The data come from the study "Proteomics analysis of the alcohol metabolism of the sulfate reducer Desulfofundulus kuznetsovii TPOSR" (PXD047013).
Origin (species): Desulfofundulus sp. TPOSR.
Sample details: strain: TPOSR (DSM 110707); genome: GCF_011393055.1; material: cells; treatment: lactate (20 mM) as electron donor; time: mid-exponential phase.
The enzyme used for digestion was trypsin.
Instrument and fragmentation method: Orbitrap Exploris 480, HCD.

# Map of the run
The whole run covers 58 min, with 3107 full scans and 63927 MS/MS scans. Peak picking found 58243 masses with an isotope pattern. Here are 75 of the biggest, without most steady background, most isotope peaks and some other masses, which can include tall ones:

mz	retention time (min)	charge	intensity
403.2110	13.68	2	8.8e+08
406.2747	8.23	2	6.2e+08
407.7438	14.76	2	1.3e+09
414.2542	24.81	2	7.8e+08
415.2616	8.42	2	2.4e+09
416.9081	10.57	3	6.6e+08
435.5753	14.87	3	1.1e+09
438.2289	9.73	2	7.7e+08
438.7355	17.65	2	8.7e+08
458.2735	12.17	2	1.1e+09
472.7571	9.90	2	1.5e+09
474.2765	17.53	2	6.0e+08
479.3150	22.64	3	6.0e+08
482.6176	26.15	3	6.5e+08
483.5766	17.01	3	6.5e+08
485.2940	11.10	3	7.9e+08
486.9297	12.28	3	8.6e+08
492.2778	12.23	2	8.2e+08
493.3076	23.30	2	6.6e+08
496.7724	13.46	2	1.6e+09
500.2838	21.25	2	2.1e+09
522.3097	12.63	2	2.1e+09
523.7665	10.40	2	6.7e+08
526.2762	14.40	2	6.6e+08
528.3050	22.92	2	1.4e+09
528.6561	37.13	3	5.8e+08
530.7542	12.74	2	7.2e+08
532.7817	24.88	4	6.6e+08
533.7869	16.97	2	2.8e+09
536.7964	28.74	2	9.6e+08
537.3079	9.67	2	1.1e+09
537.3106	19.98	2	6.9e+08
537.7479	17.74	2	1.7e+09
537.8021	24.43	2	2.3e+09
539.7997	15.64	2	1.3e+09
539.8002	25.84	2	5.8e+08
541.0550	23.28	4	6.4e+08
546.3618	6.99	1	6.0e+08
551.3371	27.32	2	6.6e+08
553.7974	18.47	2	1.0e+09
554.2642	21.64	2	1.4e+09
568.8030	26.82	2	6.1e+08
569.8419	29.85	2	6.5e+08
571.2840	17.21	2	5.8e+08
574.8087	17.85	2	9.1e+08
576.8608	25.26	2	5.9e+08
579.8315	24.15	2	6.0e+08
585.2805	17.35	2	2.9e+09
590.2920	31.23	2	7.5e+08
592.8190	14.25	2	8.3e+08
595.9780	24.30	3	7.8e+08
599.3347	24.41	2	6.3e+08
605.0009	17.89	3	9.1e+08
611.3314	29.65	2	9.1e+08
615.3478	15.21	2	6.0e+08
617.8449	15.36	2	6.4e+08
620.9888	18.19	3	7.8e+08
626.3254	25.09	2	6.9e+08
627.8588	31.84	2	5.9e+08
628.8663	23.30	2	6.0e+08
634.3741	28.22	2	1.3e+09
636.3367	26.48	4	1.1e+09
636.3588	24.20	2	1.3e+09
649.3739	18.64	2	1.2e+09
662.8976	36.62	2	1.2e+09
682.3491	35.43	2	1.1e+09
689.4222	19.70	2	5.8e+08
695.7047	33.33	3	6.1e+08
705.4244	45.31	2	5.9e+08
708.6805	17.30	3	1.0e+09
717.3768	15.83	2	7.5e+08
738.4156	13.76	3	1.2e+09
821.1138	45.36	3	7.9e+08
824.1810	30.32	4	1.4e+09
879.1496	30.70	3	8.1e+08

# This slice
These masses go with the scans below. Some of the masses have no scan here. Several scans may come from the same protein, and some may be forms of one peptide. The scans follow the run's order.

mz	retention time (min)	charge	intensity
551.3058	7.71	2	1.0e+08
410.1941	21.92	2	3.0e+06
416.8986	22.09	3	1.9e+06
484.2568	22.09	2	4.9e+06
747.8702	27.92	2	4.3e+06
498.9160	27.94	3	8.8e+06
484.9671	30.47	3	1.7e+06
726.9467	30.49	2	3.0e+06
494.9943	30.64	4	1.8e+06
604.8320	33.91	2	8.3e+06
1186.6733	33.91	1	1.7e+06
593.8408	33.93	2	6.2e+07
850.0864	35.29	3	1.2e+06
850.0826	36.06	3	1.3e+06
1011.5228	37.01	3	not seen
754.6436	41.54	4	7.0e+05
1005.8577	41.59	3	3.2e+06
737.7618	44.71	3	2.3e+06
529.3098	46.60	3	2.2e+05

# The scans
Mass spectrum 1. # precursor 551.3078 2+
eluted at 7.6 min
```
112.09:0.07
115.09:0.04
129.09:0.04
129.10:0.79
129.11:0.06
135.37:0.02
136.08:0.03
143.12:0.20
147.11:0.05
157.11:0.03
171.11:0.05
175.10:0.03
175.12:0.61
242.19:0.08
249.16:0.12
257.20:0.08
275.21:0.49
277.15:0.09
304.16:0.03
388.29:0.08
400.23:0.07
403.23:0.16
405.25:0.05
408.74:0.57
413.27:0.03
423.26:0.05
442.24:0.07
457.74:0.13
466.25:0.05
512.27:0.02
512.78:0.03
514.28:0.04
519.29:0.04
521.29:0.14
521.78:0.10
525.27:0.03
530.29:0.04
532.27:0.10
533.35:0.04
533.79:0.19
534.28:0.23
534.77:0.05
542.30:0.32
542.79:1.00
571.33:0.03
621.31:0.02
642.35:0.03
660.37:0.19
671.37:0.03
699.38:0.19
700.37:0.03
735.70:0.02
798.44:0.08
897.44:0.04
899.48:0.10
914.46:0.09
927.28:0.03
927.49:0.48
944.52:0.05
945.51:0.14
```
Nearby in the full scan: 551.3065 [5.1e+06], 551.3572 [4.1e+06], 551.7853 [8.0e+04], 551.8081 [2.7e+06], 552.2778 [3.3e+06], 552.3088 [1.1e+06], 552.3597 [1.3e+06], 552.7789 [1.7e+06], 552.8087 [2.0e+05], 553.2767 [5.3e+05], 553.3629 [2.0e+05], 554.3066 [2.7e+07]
Fragment ions: 175.12 is y1; 304.16 is y2; 403.23 is y3; 532.27 is y4; 660.37 is y5; 408.74 is y6 2+; 466.25 is y7 2+; 171.11 is b2; 442.24 is b4; 699.38 is b6; 798.44 is b7; 927.49 is b8; 157.11 is y1-H2O; 642.35 is y5-H2O; 400.23 is y6-NH3 2+; 914.46 is y7-NH3; 457.74 is y7-NH3 2+; 514.28 is y8-NH3 2+; 277.15 is b5-NH3 2+; 143.12 is a2; 542.30 is parent-H2O 2+; 542.79 is parent-NH3 2+; 112.09 is R-NH3 immonium; 129.11 is R immonium
Match: GIDRKEVER - 0.99

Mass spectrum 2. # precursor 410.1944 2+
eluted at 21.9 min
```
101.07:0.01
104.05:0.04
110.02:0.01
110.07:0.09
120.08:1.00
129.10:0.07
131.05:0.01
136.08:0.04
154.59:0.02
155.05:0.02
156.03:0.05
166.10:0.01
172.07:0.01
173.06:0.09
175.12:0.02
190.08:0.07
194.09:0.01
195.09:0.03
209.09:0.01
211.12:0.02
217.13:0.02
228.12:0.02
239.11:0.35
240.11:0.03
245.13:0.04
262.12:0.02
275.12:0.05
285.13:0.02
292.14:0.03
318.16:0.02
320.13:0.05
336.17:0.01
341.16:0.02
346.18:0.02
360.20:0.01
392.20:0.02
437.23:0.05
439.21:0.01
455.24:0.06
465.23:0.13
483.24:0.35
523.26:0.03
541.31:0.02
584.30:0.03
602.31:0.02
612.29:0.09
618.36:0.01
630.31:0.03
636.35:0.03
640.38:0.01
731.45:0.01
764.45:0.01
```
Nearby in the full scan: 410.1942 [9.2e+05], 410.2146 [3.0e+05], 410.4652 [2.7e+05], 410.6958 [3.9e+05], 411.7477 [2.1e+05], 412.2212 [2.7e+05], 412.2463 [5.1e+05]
Fragment ions: 190.08 is y2; 239.11 is b2; 336.17 is b3; 483.24 is b4; 630.31 is b5; 172.07 is y2-H2O; 173.06 is y2-NH3; 320.13 is y3-NH3; 318.16 is b3-H2O; 465.23 is b4-H2O; 612.29 is b5-H2O; 211.12 is a2; 455.24 is a4; 602.31 is a5; 217.13 is PF-CO internal; 245.13 is PF internal; 262.12 is FN internal; 346.18 is TPF internal; 392.20 is PFF internal; 110.07 is H immonium; 120.08 is F immonium
Match: HTPFFNG - 0.85

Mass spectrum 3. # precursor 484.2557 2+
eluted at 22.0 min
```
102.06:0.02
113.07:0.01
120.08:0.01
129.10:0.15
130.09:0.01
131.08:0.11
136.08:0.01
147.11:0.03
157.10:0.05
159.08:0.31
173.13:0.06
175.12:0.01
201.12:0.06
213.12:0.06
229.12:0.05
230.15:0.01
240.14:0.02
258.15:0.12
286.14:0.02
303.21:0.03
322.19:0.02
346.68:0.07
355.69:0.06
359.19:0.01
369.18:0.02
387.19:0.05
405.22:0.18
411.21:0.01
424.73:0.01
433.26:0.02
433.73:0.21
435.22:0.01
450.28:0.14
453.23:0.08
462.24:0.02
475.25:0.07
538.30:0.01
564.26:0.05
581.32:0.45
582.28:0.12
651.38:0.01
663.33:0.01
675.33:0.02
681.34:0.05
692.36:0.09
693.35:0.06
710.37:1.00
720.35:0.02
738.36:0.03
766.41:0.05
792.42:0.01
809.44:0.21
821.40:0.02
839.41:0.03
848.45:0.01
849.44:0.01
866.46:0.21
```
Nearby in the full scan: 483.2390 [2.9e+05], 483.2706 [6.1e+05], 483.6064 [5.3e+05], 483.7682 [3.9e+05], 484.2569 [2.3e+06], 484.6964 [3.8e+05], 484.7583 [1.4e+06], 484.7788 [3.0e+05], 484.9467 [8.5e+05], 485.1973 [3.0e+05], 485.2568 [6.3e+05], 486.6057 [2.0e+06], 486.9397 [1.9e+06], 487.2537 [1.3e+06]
Fragment ions: 147.11 is y1; 303.21 is y2; 450.28 is y3; 581.32 is y4; 710.37 is y5; 355.69 is y5 2+; 809.44 is y6; 405.22 is y6 2+; 866.46 is y7; 433.73 is y7 2+; 159.08 is b2; 258.15 is b3; 387.19 is b4; 821.40 is b7; 411.21 is b7 2+; 129.10 is y1-H2O; 130.09 is y1-NH3; 433.26 is y3-NH3; 692.36 is y5-H2O; 693.35 is y5-NH3; 346.68 is y5-H2O 2+; 792.42 is y6-NH3; 848.45 is y7-H2O; 424.73 is y7-H2O 2+; 240.14 is b3-H2O; 369.18 is b4-H2O; 131.08 is a2; 230.15 is a3; 359.19 is a4; 475.25 is parent-H2O 2+; 157.10 is GV internal; 201.12 is VE-CO internal; 229.12 is VE internal; 286.14 is GVE internal; 435.22 is MFR internal; 564.26 is EMFR internal; 102.06 is E immonium; 120.08 is F immonium
Match: TGVEMFRK - 0.99

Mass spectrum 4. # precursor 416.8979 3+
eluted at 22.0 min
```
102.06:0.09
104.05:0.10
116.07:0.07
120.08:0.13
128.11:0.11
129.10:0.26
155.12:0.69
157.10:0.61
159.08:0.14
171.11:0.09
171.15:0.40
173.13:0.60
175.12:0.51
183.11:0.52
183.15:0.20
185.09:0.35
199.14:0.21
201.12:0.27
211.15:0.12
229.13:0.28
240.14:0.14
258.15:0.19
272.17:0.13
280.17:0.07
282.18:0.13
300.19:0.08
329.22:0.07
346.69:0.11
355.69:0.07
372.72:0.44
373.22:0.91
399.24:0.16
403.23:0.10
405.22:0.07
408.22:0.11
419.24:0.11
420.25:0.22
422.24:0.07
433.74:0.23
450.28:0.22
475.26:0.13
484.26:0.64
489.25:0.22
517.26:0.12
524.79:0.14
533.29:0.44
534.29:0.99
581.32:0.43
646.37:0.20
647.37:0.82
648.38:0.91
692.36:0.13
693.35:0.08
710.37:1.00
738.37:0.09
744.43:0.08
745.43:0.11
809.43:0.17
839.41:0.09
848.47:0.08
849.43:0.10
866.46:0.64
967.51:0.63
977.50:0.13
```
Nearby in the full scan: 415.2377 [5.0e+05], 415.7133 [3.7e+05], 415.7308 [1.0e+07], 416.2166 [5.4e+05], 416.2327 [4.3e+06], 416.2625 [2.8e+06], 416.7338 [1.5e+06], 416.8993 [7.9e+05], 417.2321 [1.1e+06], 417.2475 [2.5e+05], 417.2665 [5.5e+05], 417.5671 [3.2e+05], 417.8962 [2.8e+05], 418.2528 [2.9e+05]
Fragment ions: 450.28 is y3; 581.32 is y4; 710.37 is y5; 355.69 is y5 2+; 809.43 is y6; 405.22 is y6 2+; 866.46 is y7; 433.74 is y7 2+; 967.51 is y8; 484.26 is y8 2+; 183.11 is b2; 282.18 is b3; 129.10 is y1-H2O; 692.36 is y5-H2O; 346.69 is y5-H2O 2+; 849.43 is y7-NH3; 475.26 is y8-H2O 2+; 524.79 is y9-H2O 2+; 422.24 is b5-H2O; 155.12 is a2; 240.14 is VTG-H2O internal; 258.15 is VTG internal; 300.19 is VVT internal; 102.06 is E immonium; 104.05 is M immonium; 120.08 is F immonium
Match: T[Dehydrated]VVTGVEMFRK - 0.35; TVVT[Dehydrated]GVEMFRK - 0.30

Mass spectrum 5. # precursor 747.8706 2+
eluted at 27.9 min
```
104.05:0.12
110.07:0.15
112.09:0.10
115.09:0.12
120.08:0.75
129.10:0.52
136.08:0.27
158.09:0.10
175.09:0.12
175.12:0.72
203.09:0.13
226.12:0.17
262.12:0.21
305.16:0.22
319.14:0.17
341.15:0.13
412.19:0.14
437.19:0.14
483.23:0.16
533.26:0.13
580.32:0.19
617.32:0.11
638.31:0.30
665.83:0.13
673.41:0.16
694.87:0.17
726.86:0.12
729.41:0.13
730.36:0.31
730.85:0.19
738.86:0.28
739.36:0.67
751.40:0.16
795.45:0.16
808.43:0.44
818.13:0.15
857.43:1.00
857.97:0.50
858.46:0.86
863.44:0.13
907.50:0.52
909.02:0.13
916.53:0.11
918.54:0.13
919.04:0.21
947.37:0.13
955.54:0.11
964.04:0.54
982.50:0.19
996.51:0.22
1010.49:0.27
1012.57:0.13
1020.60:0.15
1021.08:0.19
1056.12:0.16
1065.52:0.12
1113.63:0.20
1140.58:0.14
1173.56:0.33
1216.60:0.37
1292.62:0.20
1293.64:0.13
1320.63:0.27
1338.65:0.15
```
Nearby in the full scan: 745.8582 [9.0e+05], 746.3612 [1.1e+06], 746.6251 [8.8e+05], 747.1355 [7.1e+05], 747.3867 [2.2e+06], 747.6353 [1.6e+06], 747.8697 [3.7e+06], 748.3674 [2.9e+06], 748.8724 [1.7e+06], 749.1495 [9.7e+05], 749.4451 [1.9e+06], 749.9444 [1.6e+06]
Fragment ions: 175.12 is y1; 857.43 is y6; 617.32 is y9 2+; 262.12 is b2; 319.14 is b3; 638.31 is b5; 1010.49 is b8; 1173.56 is b9; 1320.63 is b10; 158.09 is y1-NH3; 305.16 is y2-NH3; 996.51 is y7-NH3; 1216.60 is y9-NH3; 665.83 is y10-NH3 2+; 982.50 is a8; 738.86 is parent-H2O 2+; 739.36 is parent-NH3 2+; 226.12 is PQ internal; 112.09 is R-NH3 immonium; 120.08 is F immonium; 136.08 is Y immonium
Match: FNGYRPQFYFR - 0.99

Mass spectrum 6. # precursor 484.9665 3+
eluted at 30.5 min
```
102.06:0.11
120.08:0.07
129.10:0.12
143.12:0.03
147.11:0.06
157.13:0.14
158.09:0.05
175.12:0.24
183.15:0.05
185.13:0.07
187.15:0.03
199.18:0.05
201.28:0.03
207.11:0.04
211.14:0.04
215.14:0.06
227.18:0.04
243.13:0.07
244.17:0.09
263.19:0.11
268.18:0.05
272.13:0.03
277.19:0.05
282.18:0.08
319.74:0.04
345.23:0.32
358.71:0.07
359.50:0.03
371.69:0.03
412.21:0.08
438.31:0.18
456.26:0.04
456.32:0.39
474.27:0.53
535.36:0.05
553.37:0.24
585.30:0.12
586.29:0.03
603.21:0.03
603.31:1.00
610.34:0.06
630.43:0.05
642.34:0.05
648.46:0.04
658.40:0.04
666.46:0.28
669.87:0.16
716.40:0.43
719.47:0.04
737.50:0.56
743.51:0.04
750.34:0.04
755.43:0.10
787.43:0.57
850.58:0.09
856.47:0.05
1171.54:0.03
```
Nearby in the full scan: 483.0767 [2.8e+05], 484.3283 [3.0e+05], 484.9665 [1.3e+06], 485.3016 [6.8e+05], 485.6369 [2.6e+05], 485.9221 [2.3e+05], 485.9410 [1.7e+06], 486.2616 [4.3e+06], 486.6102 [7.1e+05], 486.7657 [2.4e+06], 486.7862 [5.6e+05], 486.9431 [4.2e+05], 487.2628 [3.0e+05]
Fragment ions: 175.12 is y1; 345.23 is y3; 474.27 is y4; 603.31 is y5; 716.40 is y6; 358.71 is y6 2+; 787.43 is y7; 456.32 is b4; 553.37 is b5; 277.19 is b5 2+; 666.46 is b6; 737.50 is b7; 850.58 is b8; 158.09 is y1-NH3; 456.26 is y4-H2O; 585.30 is y5-H2O; 586.29 is y5-NH3; 438.31 is b4-H2O; 535.36 is b5-H2O; 268.18 is b5-H2O 2+; 157.13 is IA-CO internal; 183.15 is PI-CO internal; 185.13 is IA internal; 187.15 is IT-CO internal; 199.18 is LI-CO internal; 211.14 is PI internal; 215.14 is IT internal; 227.18 is LI internal; 243.13 is IE internal; 282.18 is PIA internal; 102.06 is E immonium
Match: KLITPIAIEEGLR - 0.99

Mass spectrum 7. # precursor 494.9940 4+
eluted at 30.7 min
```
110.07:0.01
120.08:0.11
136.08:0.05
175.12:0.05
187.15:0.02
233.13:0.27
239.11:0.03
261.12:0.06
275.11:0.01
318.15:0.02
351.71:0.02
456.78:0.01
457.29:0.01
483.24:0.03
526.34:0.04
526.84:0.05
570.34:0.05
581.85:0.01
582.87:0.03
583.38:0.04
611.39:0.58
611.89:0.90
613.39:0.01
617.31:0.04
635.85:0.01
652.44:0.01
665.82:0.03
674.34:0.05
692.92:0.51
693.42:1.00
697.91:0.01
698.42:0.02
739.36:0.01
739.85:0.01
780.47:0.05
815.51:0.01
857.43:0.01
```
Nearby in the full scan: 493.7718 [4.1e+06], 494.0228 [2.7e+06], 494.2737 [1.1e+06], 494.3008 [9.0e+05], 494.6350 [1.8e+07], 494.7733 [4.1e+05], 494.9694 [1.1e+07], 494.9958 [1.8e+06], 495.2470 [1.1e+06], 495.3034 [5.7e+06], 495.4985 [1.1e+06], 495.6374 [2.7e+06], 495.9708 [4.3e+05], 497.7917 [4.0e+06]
Against scan 5, this peptide measures about 482.22 Da heavier. Recurring here: that scan's y1, y6 and y9 2+.
Fragment ions: 175.12 is y1; 857.43 is y6; 617.31 is y9 2+; 674.34 is y10 2+; 239.11 is b2; 483.24 is b4; 665.82 is y10-NH3 2+; 739.36 is y11-NH3 2+; 110.07 is H immonium; 120.08 is F immonium; 136.08 is Y immonium
Match: HTPFFNGYRPQFYFR - 0.90

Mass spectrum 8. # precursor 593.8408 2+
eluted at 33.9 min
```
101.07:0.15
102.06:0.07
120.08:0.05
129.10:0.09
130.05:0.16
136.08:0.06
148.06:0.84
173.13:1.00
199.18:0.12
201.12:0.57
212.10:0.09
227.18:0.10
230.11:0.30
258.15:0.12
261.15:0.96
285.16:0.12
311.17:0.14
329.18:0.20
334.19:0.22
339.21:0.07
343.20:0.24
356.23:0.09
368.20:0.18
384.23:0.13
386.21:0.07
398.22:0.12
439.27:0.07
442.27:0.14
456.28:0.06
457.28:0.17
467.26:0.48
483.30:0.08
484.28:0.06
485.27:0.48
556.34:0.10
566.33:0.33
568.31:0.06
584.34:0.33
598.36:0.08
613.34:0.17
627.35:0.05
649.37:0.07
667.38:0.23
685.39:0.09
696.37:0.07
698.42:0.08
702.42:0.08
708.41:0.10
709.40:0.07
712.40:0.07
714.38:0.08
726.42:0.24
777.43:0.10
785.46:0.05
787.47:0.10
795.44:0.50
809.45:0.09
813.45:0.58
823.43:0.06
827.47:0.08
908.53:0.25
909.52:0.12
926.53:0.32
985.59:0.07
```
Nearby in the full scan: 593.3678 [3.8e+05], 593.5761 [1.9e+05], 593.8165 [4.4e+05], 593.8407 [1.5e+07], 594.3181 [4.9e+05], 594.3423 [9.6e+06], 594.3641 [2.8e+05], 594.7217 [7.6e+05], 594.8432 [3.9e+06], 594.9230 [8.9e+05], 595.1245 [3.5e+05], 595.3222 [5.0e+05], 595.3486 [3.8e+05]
Fragment ions: 148.06 is y1; 261.15 is y2; 201.12 is b2; 258.15 is b3; 329.18 is b4; 386.21 is b5; 485.27 is b6; 584.34 is b7; 685.39 is b8; 813.45 is b9; 926.53 is b10; 130.05 is y1-H2O; 484.28 is y4-H2O; 311.17 is b4-H2O; 368.20 is b5-H2O; 467.26 is b6-H2O; 566.33 is b7-H2O; 667.38 is b8-H2O; 795.44 is b9-H2O; 908.53 is b10-H2O; 173.13 is a2; 457.28 is a6; 785.46 is a9; 199.18 is II-CO internal; 212.10 is TQ-H2O internal; 227.18 is II internal; 230.11 is TQ internal; 285.16 is VGAG internal; 343.20 is TQI internal; 442.27 is VTQI internal; 456.28 is TQII internal; 101.07 is Q immonium; 102.06 is E immonium
Match: TVGAGVVTQIIE - 0.99

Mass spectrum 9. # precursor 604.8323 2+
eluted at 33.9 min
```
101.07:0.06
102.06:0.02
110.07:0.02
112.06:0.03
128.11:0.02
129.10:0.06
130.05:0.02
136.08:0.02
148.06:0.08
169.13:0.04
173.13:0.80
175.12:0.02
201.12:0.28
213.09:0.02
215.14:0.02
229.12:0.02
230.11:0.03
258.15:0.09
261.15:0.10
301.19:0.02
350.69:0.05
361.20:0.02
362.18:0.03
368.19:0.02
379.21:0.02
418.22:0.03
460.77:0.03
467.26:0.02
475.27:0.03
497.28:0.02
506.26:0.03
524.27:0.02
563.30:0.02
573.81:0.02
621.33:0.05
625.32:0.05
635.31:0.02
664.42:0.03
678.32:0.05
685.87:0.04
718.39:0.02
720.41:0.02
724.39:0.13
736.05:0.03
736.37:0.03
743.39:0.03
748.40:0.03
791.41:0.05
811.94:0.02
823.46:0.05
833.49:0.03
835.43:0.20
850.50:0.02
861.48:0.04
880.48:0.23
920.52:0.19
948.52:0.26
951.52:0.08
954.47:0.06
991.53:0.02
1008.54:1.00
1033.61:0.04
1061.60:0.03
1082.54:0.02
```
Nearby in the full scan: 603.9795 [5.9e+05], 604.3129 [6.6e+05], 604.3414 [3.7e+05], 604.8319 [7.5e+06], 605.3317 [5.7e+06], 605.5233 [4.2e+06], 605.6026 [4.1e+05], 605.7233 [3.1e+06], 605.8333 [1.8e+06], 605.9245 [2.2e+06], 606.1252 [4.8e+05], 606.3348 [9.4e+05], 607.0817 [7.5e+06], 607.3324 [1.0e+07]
Fragment ions: no ion series assigned
Match: no confident match

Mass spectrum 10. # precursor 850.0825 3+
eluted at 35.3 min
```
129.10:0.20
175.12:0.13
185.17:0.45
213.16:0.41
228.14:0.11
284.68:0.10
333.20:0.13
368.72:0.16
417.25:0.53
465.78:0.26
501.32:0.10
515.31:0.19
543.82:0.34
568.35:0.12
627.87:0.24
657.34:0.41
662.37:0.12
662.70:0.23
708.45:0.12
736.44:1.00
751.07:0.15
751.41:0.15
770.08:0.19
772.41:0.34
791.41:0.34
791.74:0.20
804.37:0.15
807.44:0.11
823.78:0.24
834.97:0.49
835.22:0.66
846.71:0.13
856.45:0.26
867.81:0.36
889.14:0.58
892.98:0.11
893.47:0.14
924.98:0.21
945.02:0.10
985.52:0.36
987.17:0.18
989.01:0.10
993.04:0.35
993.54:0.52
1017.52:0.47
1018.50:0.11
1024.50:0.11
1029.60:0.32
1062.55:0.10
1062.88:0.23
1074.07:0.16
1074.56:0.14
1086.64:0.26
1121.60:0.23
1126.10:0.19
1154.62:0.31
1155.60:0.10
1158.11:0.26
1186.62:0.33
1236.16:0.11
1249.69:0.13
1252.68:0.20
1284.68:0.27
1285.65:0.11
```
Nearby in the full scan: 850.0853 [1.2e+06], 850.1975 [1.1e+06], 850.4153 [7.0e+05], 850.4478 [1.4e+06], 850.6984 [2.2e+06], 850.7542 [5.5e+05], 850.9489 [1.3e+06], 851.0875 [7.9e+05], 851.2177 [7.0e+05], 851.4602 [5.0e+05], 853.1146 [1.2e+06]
Fragment ions: 175.12 is y1; 657.34 is y6; 804.37 is y7; 985.52 is b10-H2O
Match: TTDVTGTITLPEGVEMVM[Oxidation]PGDNVR - 0.55

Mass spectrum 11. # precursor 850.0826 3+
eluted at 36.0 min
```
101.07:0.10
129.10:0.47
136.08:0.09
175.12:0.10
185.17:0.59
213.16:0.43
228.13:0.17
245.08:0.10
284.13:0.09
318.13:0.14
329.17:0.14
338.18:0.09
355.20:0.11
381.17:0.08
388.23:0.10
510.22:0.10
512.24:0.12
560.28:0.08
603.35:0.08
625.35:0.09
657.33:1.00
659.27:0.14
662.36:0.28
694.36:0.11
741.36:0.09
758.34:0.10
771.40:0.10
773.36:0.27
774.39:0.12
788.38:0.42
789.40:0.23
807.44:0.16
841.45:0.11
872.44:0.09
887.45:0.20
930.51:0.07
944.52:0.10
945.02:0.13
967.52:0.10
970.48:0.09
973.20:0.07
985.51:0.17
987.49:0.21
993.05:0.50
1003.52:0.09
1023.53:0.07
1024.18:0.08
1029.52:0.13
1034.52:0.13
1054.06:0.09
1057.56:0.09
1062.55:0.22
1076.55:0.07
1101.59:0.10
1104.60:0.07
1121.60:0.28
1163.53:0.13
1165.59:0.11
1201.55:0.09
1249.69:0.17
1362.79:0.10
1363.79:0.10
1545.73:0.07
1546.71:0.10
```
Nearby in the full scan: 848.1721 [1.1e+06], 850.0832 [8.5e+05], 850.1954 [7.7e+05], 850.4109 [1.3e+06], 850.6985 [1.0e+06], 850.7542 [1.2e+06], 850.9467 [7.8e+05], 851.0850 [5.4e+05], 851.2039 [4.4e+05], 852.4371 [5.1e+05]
Fragment ions: 175.12 is y1; 388.23 is y3; 560.28 is y5; 657.33 is y6; 329.17 is y6 2+; 788.38 is y7; 887.45 is y8; 1163.53 is y10; 1545.73 is y14; 773.36 is y14 2+; 987.49 is y18 2+; 318.13 is b3; 789.40 is b8; 1003.52 is b10; 970.48 is y9-CH4SO; 741.36 is y14-CH4SO 2+; 771.40 is b8-H2O; 872.44 is b9-H2O; 985.51 is b10-H2O; 284.13 is PEG internal; 512.24 is PEGVE internal
Match: TTDVTGTITLPEGVEM[Oxidation]VMPGDNVR - 0.90

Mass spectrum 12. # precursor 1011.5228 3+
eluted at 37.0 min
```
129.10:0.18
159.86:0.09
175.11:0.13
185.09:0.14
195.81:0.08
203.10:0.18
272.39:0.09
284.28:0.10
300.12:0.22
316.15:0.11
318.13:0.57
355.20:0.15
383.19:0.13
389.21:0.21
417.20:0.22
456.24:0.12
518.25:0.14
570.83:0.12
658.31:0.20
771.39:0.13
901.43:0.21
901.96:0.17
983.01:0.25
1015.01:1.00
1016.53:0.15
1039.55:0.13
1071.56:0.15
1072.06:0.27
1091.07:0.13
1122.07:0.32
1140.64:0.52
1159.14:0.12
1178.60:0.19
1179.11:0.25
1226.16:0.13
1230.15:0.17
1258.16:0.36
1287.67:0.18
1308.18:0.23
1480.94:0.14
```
Fragment ions: 1140.64 is y10; 570.83 is y10 2+; 1287.67 is y11; 901.96 is y16 2+; 1015.01 is y18 2+; 1071.56 is y19 2+; 1122.07 is y20 2+; 1178.60 is y21 2+; 1308.18 is y24 2+; 203.10 is b2; 318.13 is b3; 417.20 is b4; 518.25 is b5; 129.10 is y1-H2O; 983.01 is y18-CH4SO 2+; 1039.55 is y19-CH4SO 2+; 185.09 is b2-H2O; 300.12 is b3-H2O; 658.31 is b7-H2O; 771.39 is b8-H2O; 175.11 is a2; 383.19 is PEGV internal; 1072.06 is y19 2+ M+1
Match: TTDVTGTITLPEGVEMVM[Oxidation]PGDNVRLEIK with an M+1 precursor - 0.75; TTDVTGTITLPEGVEM[Oxidation]VMPGDNVRLEIK with an M+1 precursor - 0.15

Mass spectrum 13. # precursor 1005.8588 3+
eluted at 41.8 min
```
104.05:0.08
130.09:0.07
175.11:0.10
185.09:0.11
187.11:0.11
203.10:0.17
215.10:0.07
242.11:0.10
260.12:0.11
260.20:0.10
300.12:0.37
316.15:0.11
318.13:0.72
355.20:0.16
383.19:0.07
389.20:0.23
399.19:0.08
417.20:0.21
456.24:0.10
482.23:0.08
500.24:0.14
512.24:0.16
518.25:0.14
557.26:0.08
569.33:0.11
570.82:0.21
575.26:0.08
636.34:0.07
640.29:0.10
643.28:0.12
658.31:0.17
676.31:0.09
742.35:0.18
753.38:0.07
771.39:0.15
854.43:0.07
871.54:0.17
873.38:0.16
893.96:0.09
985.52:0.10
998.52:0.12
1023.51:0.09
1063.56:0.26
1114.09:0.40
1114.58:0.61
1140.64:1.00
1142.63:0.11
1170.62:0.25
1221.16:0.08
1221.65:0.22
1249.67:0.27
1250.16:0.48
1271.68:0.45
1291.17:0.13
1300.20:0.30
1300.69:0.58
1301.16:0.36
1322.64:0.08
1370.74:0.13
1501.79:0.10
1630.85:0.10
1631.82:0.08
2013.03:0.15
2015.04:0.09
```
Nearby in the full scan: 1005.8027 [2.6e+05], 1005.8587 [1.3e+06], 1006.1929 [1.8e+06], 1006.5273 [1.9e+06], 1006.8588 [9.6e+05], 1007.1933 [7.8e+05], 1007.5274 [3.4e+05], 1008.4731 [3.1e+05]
Relative to scan 11, this peptide measures about 467.33 Da heavier. Recurring here: that scan's b3. Shifted by that mass, divided by the ion's charge: scan 11's y10 to 1630.85 (y14 here), y14 to 2013.03 (y18 here), y18 2+ to 1221.16 (y22 2+ here).
Fragment ions: 260.20 is y2; 871.54 is y7; 1140.64 is y10; 570.82 is y10 2+; 1271.68 is y11; 636.34 is y11 2+; 1370.74 is y12; 1501.79 is y13; 1630.85 is y14; 893.96 is y16 2+; 2013.03 is y18; 1063.56 is y19 2+; 1114.09 is y20 2+; 1170.62 is y21 2+; 1221.16 is y22 2+; 1249.67 is y23 2+; 1300.20 is y24 2+; 203.10 is b2; 318.13 is b3; 417.20 is b4; 518.25 is b5; 575.26 is b6; 676.31 is b7; 130.09 is y1-NH3; 998.52 is y18-NH3 2+; 1291.17 is y24-H2O 2+; 185.09 is b2-H2O; 300.12 is b3-H2O; 399.19 is b4-H2O; 500.24 is b5-H2O; 557.26 is b6-H2O; 658.31 is b7-H2O; 771.39 is b8-H2O; 985.52 is b10-H2O; 175.11 is a2; 389.20 is a4; 187.11 is DV-CO internal; 215.10 is DV internal; 242.11 is TGT-H2O internal; 260.12 is TGT internal; 316.15 is TDV internal; 383.19 is PEGV internal; 512.24 is PEGVE internal; 643.28 is PEGVEM internal; 104.05 is M immonium; 1300.69 is y24 2+ M+1
Match: TTDVTGTITLPEGVEMVMPGDNVRLEIK - 0.99

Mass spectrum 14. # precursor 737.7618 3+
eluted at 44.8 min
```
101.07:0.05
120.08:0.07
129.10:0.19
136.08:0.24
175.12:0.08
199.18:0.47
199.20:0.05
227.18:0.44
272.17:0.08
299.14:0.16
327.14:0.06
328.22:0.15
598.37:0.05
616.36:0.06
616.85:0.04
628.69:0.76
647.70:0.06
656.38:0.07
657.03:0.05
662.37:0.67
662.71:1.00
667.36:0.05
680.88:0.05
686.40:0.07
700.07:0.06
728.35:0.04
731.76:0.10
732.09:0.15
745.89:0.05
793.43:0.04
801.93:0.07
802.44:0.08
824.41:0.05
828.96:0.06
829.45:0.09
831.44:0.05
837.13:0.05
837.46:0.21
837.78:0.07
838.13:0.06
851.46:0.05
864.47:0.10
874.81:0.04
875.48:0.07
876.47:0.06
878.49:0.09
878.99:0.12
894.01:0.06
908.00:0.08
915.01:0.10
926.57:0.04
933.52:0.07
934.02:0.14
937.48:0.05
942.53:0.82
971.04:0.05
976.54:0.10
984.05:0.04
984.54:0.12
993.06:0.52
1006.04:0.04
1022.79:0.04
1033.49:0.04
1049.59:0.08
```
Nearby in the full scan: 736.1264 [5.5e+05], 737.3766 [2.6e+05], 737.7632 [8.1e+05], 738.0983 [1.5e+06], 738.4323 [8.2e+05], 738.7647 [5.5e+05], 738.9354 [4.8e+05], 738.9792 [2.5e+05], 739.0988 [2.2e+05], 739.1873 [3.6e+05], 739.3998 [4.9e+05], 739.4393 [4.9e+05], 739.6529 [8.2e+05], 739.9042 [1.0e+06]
Fragment ions: 175.12 is y1; 616.36 is y11 2+; 680.88 is y12 2+; 837.46 is y15 2+; 894.01 is y16 2+; 942.53 is y17 2+; 628.69 is y17 3+; 993.06 is y18 2+; 662.37 is y18 3+; 1049.59 is y19 2+; 700.07 is y19 3+; 227.18 is b2; 328.22 is b3; 793.43 is y14-NH3 2+; 933.52 is y17-H2O 2+; 934.02 is y17-NH3 2+; 984.05 is y18-H2O 2+; 984.54 is y18-NH3 2+; 199.18 is a2; 731.76 is parent-H2O 3+; 732.09 is parent-NH3 3+; 120.08 is F immonium; 662.71 is y18 3+ M+1
Match: LITPIAIEEGLRFAIREGGR - 0.90

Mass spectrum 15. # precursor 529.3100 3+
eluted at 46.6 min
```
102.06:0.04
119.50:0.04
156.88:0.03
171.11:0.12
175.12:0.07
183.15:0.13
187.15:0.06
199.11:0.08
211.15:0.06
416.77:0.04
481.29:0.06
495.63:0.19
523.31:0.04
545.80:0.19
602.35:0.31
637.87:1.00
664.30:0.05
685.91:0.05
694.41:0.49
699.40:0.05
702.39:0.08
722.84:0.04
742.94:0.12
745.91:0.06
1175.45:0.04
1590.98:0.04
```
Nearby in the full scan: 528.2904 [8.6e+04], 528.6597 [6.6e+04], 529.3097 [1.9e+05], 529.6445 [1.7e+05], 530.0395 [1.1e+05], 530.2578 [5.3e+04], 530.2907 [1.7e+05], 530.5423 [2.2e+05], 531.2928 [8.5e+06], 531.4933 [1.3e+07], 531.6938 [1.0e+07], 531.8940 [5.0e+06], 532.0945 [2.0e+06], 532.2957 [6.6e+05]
Fragment ions: 175.12 is y1; 416.77 is y7 2+; 481.29 is y8 2+; 545.80 is y9 2+; 602.35 is y10 2+; 637.87 is y11 2+; 694.41 is y12 2+; 742.94 is y13 2+; 495.63 is y13 3+; 199.11 is b2; 685.91 is y12-NH3 2+; 171.11 is a2; 523.31 is parent-H2O 3+; 183.15 is PI-CO internal; 211.15 is PI internal; 102.06 is E immonium
Match: TPIAIEEGLRFAIR - 0.99

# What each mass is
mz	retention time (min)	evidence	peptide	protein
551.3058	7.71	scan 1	GIDRKEVER	tuf
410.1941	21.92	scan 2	HTPFFNG	tuf
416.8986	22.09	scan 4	T[Dehydrated]VVTGVEMFRK (only a guess)	tuf, if the peptide is right
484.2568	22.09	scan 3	TGVEMFRK	tuf
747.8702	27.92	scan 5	FNGYRPQFYFR	tuf
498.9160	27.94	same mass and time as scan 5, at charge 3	FNGYRPQFYFR	tuf
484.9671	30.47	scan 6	KLITPIAIEEGLR	tuf
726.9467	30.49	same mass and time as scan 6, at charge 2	KLITPIAIEEGLR	tuf
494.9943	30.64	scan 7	HTPFFNGYRPQFYFR	tuf
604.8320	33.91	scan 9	unassigned	-
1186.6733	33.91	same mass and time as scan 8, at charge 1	TVGAGVVTQIIE	tuf
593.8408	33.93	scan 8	TVGAGVVTQIIE	tuf
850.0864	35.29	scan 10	TTDVTGTITLPEGVEMVM[Oxidation]PGDNVR (uncertain)	tuf, if the peptide is right
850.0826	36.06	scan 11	TTDVTGTITLPEGVEM[Oxidation]VMPGDNVR	tuf
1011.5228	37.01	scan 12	TTDVTGTITLPEGVEMVM[Oxidation]PGDNVRLEIK with an M+1 precursor (site uncertain)	tuf
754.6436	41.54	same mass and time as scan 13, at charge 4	TTDVTGTITLPEGVEMVMPGDNVRLEIK	tuf
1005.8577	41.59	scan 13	TTDVTGTITLPEGVEMVMPGDNVRLEIK	tuf
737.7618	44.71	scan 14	LITPIAIEEGLRFAIREGGR	tuf
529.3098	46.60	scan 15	TPIAIEEGLRFAIR	tuf

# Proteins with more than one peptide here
- Scans 1, 2, 3, 5, 6, 7, 8, 11, 12, 13, 14 and 15: 11 peptides of Elongation factor Tu (tuf, A0A1M6M036, Desulfofundulus thermosubterraneus). These scans cover residues 263-270, 287-295 and 326-400 of its 400 residues. Scans 4 and 10 may belong here too.